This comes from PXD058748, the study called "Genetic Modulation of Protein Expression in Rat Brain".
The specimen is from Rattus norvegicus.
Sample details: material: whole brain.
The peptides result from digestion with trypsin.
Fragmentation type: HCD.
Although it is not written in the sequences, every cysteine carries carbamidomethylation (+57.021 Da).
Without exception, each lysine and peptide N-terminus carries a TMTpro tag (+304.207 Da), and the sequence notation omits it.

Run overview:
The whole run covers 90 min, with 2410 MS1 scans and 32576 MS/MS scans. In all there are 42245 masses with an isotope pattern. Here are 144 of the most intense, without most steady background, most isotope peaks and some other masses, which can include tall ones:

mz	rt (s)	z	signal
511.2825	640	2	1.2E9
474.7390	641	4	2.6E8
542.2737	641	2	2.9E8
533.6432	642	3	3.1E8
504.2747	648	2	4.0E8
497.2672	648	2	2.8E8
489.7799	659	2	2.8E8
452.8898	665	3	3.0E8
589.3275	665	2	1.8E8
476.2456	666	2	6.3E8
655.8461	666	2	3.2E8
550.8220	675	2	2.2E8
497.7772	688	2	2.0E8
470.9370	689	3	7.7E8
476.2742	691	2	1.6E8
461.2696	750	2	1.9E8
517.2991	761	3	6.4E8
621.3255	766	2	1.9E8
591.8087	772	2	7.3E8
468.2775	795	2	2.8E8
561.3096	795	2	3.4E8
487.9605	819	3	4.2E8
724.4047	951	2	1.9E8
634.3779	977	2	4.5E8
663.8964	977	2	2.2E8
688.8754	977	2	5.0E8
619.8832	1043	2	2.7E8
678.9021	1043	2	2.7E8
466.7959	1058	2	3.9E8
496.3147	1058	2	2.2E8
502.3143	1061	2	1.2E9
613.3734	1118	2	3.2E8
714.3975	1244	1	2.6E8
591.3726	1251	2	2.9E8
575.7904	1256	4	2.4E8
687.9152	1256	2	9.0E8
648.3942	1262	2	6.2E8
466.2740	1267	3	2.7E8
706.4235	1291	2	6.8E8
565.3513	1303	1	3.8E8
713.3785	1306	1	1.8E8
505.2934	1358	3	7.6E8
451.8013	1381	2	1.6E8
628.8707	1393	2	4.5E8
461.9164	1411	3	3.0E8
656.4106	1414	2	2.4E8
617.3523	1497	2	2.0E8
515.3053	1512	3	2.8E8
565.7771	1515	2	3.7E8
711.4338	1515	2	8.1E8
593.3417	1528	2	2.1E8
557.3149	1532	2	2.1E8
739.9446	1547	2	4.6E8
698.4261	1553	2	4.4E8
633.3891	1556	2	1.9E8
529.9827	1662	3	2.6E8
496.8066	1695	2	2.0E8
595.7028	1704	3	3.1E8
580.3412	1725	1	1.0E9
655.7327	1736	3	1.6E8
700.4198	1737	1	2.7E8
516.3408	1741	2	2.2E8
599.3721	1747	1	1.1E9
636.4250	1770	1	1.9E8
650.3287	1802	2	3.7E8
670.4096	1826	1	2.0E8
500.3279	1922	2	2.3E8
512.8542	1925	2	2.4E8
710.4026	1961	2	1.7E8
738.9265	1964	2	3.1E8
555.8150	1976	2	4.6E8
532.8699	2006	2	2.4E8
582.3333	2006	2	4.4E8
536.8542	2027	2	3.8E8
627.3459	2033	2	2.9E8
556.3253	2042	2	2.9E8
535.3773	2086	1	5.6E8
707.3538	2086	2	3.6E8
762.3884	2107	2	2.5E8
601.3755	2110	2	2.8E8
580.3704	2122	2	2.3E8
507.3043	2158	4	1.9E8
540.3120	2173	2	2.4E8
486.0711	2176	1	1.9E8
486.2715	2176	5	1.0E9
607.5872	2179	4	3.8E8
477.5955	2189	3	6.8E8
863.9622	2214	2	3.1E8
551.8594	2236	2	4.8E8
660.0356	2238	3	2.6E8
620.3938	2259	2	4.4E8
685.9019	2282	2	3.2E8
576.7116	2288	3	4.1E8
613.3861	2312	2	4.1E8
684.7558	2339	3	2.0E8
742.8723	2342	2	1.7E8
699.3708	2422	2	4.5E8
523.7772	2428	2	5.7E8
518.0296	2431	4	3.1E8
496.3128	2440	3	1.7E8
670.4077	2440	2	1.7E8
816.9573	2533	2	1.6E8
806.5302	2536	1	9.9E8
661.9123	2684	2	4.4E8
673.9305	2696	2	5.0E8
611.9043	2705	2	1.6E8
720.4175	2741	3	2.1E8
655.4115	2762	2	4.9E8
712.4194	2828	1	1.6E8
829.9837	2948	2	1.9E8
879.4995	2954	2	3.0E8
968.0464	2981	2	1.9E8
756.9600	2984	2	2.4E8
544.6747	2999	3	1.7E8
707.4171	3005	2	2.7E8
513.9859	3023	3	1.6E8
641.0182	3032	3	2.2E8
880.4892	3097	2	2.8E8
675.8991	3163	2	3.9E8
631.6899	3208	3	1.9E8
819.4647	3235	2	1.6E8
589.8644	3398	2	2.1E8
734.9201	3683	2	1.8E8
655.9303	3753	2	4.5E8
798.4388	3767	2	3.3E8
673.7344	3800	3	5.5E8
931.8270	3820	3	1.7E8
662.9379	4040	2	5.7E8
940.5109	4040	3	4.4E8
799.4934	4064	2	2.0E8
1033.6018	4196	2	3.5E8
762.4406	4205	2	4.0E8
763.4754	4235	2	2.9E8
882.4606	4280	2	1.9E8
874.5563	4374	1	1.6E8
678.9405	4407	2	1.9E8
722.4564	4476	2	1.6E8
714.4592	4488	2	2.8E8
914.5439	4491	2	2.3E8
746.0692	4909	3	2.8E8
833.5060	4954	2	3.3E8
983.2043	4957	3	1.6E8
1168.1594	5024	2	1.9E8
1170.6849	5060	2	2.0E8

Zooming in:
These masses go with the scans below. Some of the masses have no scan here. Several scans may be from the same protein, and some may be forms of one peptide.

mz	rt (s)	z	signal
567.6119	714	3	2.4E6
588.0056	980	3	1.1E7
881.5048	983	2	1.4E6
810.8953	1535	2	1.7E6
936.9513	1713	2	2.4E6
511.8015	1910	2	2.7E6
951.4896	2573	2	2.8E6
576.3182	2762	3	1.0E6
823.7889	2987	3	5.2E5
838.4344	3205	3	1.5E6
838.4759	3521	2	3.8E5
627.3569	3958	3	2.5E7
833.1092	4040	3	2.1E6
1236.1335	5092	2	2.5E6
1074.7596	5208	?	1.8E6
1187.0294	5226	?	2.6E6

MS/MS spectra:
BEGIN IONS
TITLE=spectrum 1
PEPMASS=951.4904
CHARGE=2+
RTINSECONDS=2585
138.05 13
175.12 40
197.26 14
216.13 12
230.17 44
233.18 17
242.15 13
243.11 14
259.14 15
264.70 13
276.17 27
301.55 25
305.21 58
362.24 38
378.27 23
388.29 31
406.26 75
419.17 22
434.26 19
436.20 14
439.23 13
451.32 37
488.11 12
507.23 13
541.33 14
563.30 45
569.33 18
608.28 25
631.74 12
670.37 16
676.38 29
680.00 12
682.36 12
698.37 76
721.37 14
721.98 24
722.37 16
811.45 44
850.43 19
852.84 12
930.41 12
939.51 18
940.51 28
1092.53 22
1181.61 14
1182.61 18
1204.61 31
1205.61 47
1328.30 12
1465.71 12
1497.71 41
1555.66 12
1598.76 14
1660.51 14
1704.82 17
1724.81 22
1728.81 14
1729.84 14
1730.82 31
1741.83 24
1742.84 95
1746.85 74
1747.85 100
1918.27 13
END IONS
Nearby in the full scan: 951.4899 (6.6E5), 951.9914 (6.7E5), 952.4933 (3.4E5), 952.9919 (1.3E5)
Best match: TYELQNQLTACTR (secure)
Protein: Fibronectin type III and SPRY domain-containing protein 1 (Fsd1, A0A9K3Y875)
Matched peaks: [(175.12, "y1"), (259.14, "y2-NH3"), (276.17, "y2"), (305.21, "intact tag"), (378.27, "a1"), (406.26, "b1"), (419.17, "y3-NH3"), (436.20, "y3"), (507.23, "y4"), (541.33, "a2"), (569.33, "b2"), (608.28, "y5"), (670.37, "a3"), (698.37, "b3"), (721.37, "y6"), (811.45, "b4"), (939.51, "b5"), (1181.61, "b7"), (1182.61, "b7 iso1"), (1204.61, "y10")]

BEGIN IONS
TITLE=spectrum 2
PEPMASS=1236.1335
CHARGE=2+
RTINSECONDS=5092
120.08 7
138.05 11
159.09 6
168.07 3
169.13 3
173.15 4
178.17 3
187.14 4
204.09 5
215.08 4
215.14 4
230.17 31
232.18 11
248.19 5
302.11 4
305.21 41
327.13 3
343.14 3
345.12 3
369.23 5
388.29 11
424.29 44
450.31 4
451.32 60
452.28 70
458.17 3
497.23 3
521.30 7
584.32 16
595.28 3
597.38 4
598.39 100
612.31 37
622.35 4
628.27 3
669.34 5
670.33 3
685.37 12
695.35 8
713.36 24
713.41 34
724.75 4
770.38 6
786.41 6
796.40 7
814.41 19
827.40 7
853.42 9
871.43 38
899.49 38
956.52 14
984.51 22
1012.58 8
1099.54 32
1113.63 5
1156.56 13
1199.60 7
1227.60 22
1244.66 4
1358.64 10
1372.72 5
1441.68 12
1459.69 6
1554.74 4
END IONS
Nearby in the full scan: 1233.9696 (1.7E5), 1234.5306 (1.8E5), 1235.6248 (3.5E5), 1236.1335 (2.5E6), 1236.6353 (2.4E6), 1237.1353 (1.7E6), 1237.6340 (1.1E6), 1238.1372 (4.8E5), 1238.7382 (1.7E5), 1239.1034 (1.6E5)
Best match: FCTTGIDGAMTIWDFK (secure)
Protein: Actin-related protein 2/3 complex subunit 1A (Arpc1a, Q99PD4)
Matched peaks: [(120.08, "F immonium"), (159.09, "W immonium"), (187.14, "internal TI-CO"), (215.14, "internal TI"), (302.11, "internal WD"), (305.21, "intact tag"), (424.29, "a1"), (451.32, "y1"), (452.28, "b1"), (584.32, "a2"), (598.39, "y2"), (612.31, "b2"), (685.37, "a3"), (695.35, "b3-H2O"), (713.36, "b3"), (713.41, "y3"), (786.41, "a4"), (796.40, "b4-H2O"), (814.41, "b4"), (853.42, "b5-H2O"), (871.43, "b5"), (899.49, "y4"), (956.52, "a6"), (984.51, "b6"), (1012.58, "y5"), (1099.54, "b7"), (1113.63, "y6"), (1156.56, "b8"), (1199.60, "a9"), (1227.60, "b9"), (1244.66, "y7"), (1358.64, "b10"), (1372.72, "y9"), (1441.68, "b11-H2O"), (1459.69, "b11")]

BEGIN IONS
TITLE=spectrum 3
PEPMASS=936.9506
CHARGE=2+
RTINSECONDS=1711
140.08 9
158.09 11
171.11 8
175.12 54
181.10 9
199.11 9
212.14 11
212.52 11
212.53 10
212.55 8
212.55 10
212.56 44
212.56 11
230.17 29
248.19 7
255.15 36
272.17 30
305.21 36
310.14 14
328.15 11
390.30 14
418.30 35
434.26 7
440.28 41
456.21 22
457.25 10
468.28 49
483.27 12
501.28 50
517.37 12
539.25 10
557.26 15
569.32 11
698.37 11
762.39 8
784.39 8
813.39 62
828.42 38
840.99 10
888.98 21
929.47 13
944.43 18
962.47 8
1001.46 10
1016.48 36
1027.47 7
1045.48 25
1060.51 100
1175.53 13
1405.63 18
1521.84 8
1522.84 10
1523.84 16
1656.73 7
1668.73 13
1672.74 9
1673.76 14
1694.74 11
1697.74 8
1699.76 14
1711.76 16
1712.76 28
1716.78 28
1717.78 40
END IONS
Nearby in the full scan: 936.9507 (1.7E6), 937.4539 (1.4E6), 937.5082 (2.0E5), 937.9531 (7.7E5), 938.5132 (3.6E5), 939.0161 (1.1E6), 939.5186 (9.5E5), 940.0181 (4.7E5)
Best match: YTEDMTPTEQTPR (secure)
Protein: Prickle planar cell polarity protein 2 (Prickle2, A0ABK0LLG8)
Matched peaks: [(158.09, "y1-NH3"), (171.11, "internal TP-CO"), (175.12, "y1"), (181.10, "internal TP-H2O"), (199.11, "internal TP"), (255.15, "y2-NH3"), (272.17, "y2"), (305.21, "intact tag"), (310.14, "internal PTE-H2O"), (328.15, "internal PTE"), (440.28, "a1"), (456.21, "internal PTEQ"), (468.28, "b1"), (483.27, "y4-H2O"), (501.28, "y4"), (557.26, "internal PTEQT"), (569.32, "b2"), (698.37, "b3"), (813.39, "b4"), (828.42, "y7"), (929.47, "y8"), (944.43, "b5"), (1027.47, "b6-H2O"), (1045.48, "b6"), (1060.51, "y9"), (1175.53, "y10"), (1405.63, "y12")]

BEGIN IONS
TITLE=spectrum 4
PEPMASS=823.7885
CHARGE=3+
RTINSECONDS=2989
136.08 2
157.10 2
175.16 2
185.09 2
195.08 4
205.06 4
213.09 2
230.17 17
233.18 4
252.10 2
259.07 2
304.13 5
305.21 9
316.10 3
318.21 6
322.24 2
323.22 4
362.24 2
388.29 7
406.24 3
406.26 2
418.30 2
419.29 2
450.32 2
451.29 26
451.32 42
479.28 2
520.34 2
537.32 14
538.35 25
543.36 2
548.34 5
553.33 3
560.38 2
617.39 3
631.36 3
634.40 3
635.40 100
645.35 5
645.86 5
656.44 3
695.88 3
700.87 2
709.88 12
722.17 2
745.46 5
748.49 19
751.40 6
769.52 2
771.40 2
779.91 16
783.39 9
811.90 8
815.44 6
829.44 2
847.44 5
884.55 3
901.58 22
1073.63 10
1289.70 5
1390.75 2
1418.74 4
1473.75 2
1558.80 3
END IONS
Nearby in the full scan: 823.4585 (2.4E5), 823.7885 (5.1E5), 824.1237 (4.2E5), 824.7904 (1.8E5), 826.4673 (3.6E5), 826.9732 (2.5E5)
Best match: RVILDGDSEEM(+15.99)GVIPSK (secure)
Protein: Disks large homolog 2 (Dlg2, Q63622)
Matched peaks: [(157.10, "internal GV"), (185.09, "internal PS"), (205.06, "internal M(+15.99)G"), (304.13, "internal M(+15.99)GV"), (305.21, "intact tag"), (318.21, "y3 2+"), (451.29, "b5 2+"), (451.32, "y1"), (520.34, "y2-H2O"), (537.32, "b7 2+"), (538.35, "y2"), (543.36, "b2-NH3"), (560.38, "b2"), (617.39, "y3-H2O"), (635.40, "y3"), (645.35, "b9 2+"), (645.86, "b9 2+ iso1"), (656.44, "b3-NH3"), (700.87, "b10-H2O 2+"), (709.88, "b10 2+"), (748.49, "y4"), (769.52, "b4-NH3"), (783.39, "b11 2+"), (811.90, "b12 2+"), (884.55, "b5-NH3"), (901.58, "b5"), (1073.63, "b7"), (1289.70, "b9"), (1390.75, "a10"), (1418.74, "b10"), (1558.80, "b12-CH4SO")]

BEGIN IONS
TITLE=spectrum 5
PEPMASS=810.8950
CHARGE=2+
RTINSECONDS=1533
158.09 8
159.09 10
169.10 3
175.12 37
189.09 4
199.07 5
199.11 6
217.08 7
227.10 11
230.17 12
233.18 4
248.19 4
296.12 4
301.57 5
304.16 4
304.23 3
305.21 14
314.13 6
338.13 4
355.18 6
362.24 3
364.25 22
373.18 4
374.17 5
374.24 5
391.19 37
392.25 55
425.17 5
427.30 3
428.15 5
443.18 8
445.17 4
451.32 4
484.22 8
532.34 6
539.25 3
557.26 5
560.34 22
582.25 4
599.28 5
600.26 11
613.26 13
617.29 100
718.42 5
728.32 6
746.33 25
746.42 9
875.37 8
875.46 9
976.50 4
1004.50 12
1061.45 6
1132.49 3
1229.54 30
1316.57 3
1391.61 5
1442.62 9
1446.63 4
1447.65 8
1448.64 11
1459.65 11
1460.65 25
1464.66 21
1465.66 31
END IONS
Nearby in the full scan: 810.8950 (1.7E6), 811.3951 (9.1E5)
Best match: SPAWEEPESER (secure)
Protein: Diacylglycerol kinase (Dgkh, D3ZSZ6)
Matched peaks: [(158.09, "y1-NH3"), (159.09, "W immonium"), (169.10, "internal PA"), (175.12, "y1"), (189.09, "internal ES-CO"), (199.07, "internal ES-H2O"), (199.11, "internal EP-CO"), (217.08, "internal ES"), (227.10, "internal EP"), (296.12, "internal PES-H2O"), (304.16, "y2"), (305.21, "intact tag"), (314.13, "internal PES"), (355.18, "internal PAW"), (364.25, "a1"), (373.18, "y3-H2O"), (374.17, "y3-NH3"), (391.19, "y3"), (392.25, "b1"), (443.18, "internal EPES"), (445.17, "internal WEE"), (484.22, "internal PAWE"), (532.34, "a3"), (560.34, "b3"), (599.28, "y5-H2O"), (600.26, "y5-NH3"), (613.26, "internal PAWEE"), (617.29, "y5"), (718.42, "a4"), (728.32, "y6-H2O"), (746.33, "y6"), (746.42, "b4"), (875.37, "y7"), (875.46, "b5"), (976.50, "a6"), (1004.50, "b6"), (1061.45, "y8"), (1132.49, "y9"), (1229.54, "y10")]

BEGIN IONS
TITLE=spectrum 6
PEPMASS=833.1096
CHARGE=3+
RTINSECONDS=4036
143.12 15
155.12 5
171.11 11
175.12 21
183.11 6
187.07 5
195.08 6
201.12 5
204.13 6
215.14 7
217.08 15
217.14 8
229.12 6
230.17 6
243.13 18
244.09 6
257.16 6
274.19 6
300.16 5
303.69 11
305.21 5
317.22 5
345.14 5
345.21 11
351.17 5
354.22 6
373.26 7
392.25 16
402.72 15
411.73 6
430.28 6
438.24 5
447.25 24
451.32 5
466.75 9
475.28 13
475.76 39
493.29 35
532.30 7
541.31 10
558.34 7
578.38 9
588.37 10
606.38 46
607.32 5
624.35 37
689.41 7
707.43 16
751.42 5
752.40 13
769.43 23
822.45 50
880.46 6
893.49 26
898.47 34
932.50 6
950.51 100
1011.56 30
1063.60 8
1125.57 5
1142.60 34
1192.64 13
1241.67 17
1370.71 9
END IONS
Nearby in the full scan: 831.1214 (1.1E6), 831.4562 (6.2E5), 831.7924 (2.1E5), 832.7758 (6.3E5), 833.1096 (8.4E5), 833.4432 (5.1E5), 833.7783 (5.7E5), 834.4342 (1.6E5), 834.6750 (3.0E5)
Best match: STITDAGLEVM(+15.99)LEQMQGVVR (uncertain); else STITDAGLEVMLEQM(+15.99)QGVVR (outside chance)
Protein: F-box/LRR-repeat protein 16 (Fbxl16, Q5MJ12)
Matched peaks (best match): [(143.12, "internal GL-CO"), (171.11, "internal GL"), (175.12, "y1"), (187.07, "internal DA"), (201.12, "internal EV-CO"), (215.14, "internal TI"), (217.08, "internal TD"), (229.12, "internal EV"), (243.13, "internal LE"), (244.09, "internal DAG"), (257.16, "y2-NH3"), (274.19, "y2"), (300.16, "internal GLE"), (305.21, "intact tag"), (345.14, "internal TDAG"), (373.26, "y3"), (392.25, "b1"), (430.28, "y4"), (475.28, "b2-H2O"), (493.29, "b2"), (541.31, "y5-NH3"), (558.34, "y5"), (578.38, "a3"), (588.37, "b3-H2O"), (606.38, "b3"), (689.41, "b4-H2O"), (707.43, "b4"), (822.45, "b5"), (893.49, "b6"), (932.50, "b7-H2O"), (950.51, "b7"), (1063.60, "b8"), (1142.60, "y10-CH4SO"), (1192.64, "b9"), (1241.67, "y11-CH4SO"), (1370.71, "y12-CH4SO")]

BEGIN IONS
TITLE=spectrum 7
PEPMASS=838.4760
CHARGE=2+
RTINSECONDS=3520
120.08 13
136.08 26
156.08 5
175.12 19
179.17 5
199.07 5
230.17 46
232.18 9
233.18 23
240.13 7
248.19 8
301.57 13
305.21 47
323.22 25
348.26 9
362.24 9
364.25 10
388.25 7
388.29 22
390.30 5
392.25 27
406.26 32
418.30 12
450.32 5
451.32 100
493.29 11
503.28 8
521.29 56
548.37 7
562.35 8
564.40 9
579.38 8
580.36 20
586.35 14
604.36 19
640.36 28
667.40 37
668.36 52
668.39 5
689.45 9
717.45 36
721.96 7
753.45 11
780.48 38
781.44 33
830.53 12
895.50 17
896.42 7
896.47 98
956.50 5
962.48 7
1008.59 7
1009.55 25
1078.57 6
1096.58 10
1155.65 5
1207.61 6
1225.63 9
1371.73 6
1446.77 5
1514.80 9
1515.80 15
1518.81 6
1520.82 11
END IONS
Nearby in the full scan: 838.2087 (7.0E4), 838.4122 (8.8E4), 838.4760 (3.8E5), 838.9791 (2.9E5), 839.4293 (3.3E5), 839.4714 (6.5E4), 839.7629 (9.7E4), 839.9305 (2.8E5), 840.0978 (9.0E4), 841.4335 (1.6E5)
Best match: SEFIDLSEK (secure)
Protein: DNA-directed RNA polymerase I subunit RPA2 (Polr1b, O54888)
Matched peaks: [(120.08, "F immonium"), (305.21, "intact tag"), (364.25, "a1"), (392.25, "b1"), (451.32, "y1"), (493.29, "a2"), (503.28, "b2-H2O"), (521.29, "b2"), (562.35, "y2-H2O"), (580.36, "y2"), (640.36, "a3"), (667.40, "y3"), (668.36, "b3"), (753.45, "a4"), (780.48, "y4"), (781.44, "b4"), (895.50, "y5"), (896.47, "b5"), (1008.59, "y6"), (1009.55, "b6"), (1078.57, "b7-H2O"), (1096.58, "b7"), (1155.65, "y7"), (1207.61, "b8-H2O"), (1225.63, "b8")]

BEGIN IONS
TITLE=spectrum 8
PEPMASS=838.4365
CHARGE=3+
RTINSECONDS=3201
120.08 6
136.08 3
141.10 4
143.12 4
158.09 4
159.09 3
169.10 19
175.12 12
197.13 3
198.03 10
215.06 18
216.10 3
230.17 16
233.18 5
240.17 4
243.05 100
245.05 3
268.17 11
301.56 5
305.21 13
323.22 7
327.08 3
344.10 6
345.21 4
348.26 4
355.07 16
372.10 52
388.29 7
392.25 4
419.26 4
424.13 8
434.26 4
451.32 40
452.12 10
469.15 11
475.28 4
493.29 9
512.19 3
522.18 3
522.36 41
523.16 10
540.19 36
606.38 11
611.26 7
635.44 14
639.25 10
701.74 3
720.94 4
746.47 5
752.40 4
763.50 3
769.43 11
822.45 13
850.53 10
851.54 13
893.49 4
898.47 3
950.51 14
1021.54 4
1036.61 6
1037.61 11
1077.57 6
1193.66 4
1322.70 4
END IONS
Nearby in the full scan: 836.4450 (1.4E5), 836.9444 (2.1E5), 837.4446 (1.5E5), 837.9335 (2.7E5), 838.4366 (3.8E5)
Best match: STITDAGLEVM(+15.99)LEQM(+15.99)QGVVR (probable)
Protein: F-box/LRR-repeat protein 16 (Fbxl16, Q5MJ12)
Matched peaks: [(158.09, "y1-NH3"), (175.12, "y1"), (305.21, "intact tag"), (392.25, "b1"), (475.28, "b2-H2O"), (493.29, "b2"), (606.38, "b3"), (769.43, "y7-CH4SO"), (822.45, "b5"), (893.49, "b6"), (898.47, "y8-CH4SO"), (950.51, "b7")]

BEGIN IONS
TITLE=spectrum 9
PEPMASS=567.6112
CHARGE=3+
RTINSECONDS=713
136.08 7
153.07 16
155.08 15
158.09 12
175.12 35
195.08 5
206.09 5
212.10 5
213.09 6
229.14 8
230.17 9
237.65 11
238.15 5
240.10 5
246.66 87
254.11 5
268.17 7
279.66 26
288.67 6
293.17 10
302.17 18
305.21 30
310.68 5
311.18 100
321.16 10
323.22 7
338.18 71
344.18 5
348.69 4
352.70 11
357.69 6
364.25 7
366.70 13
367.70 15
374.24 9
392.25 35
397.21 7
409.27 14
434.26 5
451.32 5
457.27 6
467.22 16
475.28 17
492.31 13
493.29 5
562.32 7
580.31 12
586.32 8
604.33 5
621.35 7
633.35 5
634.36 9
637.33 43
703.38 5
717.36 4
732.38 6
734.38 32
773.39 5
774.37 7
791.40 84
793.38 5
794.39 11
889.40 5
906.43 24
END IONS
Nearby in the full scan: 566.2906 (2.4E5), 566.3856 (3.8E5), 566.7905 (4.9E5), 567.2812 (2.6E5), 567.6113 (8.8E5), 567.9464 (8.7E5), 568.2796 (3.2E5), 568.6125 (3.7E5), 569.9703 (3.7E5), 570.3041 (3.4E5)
Best match: SM(+15.99)EQNGPGLEYR (secure)
Protein: Neural cell adhesion molecule L1-like protein (Chl1, M0RC17)
Matched peaks: [(136.08, "Y immonium"), (158.09, "y1-NH3"), (175.12, "y1"), (212.10, "internal GPG"), (268.17, "internal PGL"), (305.21, "intact tag"), (321.16, "y2-NH3"), (338.18, "y2"), (364.25, "a1"), (367.70, "y6 2+"), (392.25, "b1"), (397.21, "internal PGLE"), (467.22, "y3"), (475.28, "b2-CH4SO"), (580.31, "y4"), (604.33, "b3-CH4SO"), (637.33, "y5"), (717.36, "y6-NH3"), (732.38, "b4-CH4SO"), (734.38, "y6"), (773.39, "y7-H2O"), (774.37, "y7-NH3"), (791.40, "y7")]

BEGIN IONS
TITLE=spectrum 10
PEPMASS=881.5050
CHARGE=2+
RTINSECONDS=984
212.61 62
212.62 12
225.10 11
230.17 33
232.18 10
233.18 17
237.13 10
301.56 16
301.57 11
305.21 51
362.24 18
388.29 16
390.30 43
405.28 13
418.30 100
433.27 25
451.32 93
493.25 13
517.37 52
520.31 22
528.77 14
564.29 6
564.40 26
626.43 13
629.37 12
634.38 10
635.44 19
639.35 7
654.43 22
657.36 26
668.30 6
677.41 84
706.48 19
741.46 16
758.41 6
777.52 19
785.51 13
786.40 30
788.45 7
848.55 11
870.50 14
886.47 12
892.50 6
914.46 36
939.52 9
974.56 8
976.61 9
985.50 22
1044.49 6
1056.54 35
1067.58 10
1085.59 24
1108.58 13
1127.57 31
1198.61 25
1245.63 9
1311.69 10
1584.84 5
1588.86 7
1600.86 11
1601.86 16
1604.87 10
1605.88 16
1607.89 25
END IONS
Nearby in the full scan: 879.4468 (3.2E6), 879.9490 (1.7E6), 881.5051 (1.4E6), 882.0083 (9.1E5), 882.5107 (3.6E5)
Best match: GASHEQAAAALK (secure)
Protein: Disks large homolog 2 (Dlg2, Q63622)
Matched peaks: [(305.21, "intact tag"), (362.24, "b1"), (405.28, "a2"), (433.27, "b2"), (451.32, "y1"), (493.25, "b7 2+"), (520.31, "b3"), (528.77, "b8 2+"), (564.29, "b9 2+"), (564.40, "y2"), (629.37, "a4"), (635.44, "y3"), (639.35, "b4-H2O"), (657.36, "b4"), (706.48, "y4"), (758.41, "a5"), (777.52, "y5"), (786.40, "b5"), (848.55, "y6"), (886.47, "a6"), (914.46, "b6"), (976.61, "y7"), (985.50, "b7"), (1056.54, "b8"), (1127.57, "b9"), (1198.61, "b10"), (1311.69, "b11")]

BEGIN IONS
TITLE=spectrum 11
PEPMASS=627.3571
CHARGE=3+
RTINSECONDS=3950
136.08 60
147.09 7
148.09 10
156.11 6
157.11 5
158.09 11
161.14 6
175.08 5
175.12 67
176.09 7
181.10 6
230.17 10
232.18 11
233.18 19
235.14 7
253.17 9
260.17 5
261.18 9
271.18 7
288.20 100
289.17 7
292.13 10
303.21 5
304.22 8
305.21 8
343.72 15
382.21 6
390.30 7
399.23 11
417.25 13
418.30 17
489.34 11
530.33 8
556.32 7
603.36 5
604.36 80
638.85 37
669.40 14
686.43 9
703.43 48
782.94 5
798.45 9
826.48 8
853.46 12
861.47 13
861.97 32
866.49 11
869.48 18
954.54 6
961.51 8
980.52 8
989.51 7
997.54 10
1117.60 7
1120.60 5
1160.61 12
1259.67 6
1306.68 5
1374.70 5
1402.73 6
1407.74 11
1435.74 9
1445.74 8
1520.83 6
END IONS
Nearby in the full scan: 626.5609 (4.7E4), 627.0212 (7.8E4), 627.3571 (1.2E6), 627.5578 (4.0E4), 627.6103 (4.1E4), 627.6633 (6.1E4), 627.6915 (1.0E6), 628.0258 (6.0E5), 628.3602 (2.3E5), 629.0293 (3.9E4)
Best match: LADVYQAELRELR (secure)
Protein: Glial fibrillary acidic protein (Gfap, P47819)
Matched peaks: [(136.08, "Y immonium"), (157.11, "y1-H2O"), (158.09, "y1-NH3"), (175.12, "y1"), (271.18, "y2-NH3"), (288.20, "y2"), (292.13, "internal YQ"), (305.21, "intact tag"), (343.72, "y5 2+"), (390.30, "a1"), (399.23, "y3-H2O"), (417.25, "y3"), (418.30, "b1"), (489.34, "b2"), (556.32, "y4-NH3"), (604.36, "b3"), (638.85, "y10 2+"), (669.40, "y5-NH3"), (686.43, "y5"), (703.43, "b4"), (798.45, "y6-NH3"), (866.49, "b5"), (869.48, "y7-NH3"), (997.54, "y8-NH3"), (1160.61, "y9-NH3"), (1259.67, "y10-NH3"), (1374.70, "y11-NH3"), (1445.74, "y12-NH3")]

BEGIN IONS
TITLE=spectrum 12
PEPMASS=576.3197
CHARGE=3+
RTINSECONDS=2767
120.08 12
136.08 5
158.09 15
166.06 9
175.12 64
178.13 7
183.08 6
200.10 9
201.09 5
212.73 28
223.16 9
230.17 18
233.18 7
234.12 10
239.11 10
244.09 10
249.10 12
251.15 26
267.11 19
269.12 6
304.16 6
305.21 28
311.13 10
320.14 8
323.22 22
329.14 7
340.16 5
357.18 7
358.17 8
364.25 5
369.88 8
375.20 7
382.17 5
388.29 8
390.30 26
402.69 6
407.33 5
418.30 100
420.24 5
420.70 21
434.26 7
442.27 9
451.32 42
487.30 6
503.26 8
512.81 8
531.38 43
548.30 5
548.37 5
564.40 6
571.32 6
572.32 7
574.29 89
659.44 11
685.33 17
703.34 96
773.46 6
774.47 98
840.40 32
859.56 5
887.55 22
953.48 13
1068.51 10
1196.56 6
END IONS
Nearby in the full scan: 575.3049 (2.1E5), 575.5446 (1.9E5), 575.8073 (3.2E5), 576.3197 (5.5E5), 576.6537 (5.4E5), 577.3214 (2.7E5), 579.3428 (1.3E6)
Best match: LLQDLHEAQAER (secure)
Protein: Bromodomain-containing protein 9 (Brd9, D4ACF5)
Matched peaks: [(158.09, "y1-NH3"), (175.12, "y1"), (183.08, "internal EA-H2O"), (200.10, "internal AQ"), (201.09, "internal EA"), (223.16, "internal LH-CO"), (239.11, "internal HE-CO"), (244.09, "internal QD"), (249.10, "internal HE-H2O"), (251.15, "internal LH"), (267.11, "internal HE"), (304.16, "y2"), (305.21, "intact tag"), (311.13, "internal EAQ-H2O"), (329.14, "internal EAQ"), (357.18, "internal LQD"), (358.17, "y3-NH3"), (375.20, "y3"), (390.30, "a1"), (418.30, "b1"), (420.70, "y7 2+"), (503.26, "y4"), (512.81, "b6 2+"), (531.38, "b2"), (574.29, "y5"), (659.44, "b3"), (685.33, "y6-H2O"), (703.34, "y6"), (774.47, "b4"), (840.40, "y7"), (859.56, "a5"), (887.55, "b5"), (953.48, "y8"), (1068.51, "y9"), (1196.56, "y10")]

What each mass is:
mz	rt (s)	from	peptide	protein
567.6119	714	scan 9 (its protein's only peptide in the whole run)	SM(+15.99)EQNGPGLEYR	Chl1 (rests on one peptide)
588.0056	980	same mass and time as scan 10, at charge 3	GASHEQAAAALK	Dlg2
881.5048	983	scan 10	GASHEQAAAALK	Dlg2
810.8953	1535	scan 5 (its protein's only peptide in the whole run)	SPAWEEPESER	Dgkh (rests on one peptide)
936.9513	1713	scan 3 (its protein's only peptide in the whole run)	YTEDMTPTEQTPR	Prickle2 (rests on one peptide)
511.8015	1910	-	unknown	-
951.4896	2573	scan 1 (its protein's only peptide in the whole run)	TYELQNQLTACTR	Fsd1 (rests on one peptide)
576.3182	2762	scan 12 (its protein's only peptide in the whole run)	LLQDLHEAQAER	Brd9 (rests on one peptide)
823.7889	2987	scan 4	RVILDGDSEEM(+15.99)GVIPSK	Dlg2
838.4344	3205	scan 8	STITDAGLEVM(+15.99)LEQM(+15.99)QGVVR	Fbxl16
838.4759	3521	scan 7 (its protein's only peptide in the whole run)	SEFIDLSEK	Polr1b (rests on one peptide)
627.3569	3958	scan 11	LADVYQAELRELR	Gfap
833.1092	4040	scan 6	STITDAGLEVM(+15.99)LEQMQGVVR (site uncertain)	Fbxl16
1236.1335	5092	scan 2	FCTTGIDGAMTIWDFK	Arpc1a
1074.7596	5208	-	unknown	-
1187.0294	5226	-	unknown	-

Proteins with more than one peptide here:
- Scans 4 and 10: 2 peptides of Disks large homolog 2 (Dlg2, Q63622). These scans cover residues 477-488 and 583-599 of its 852 residues.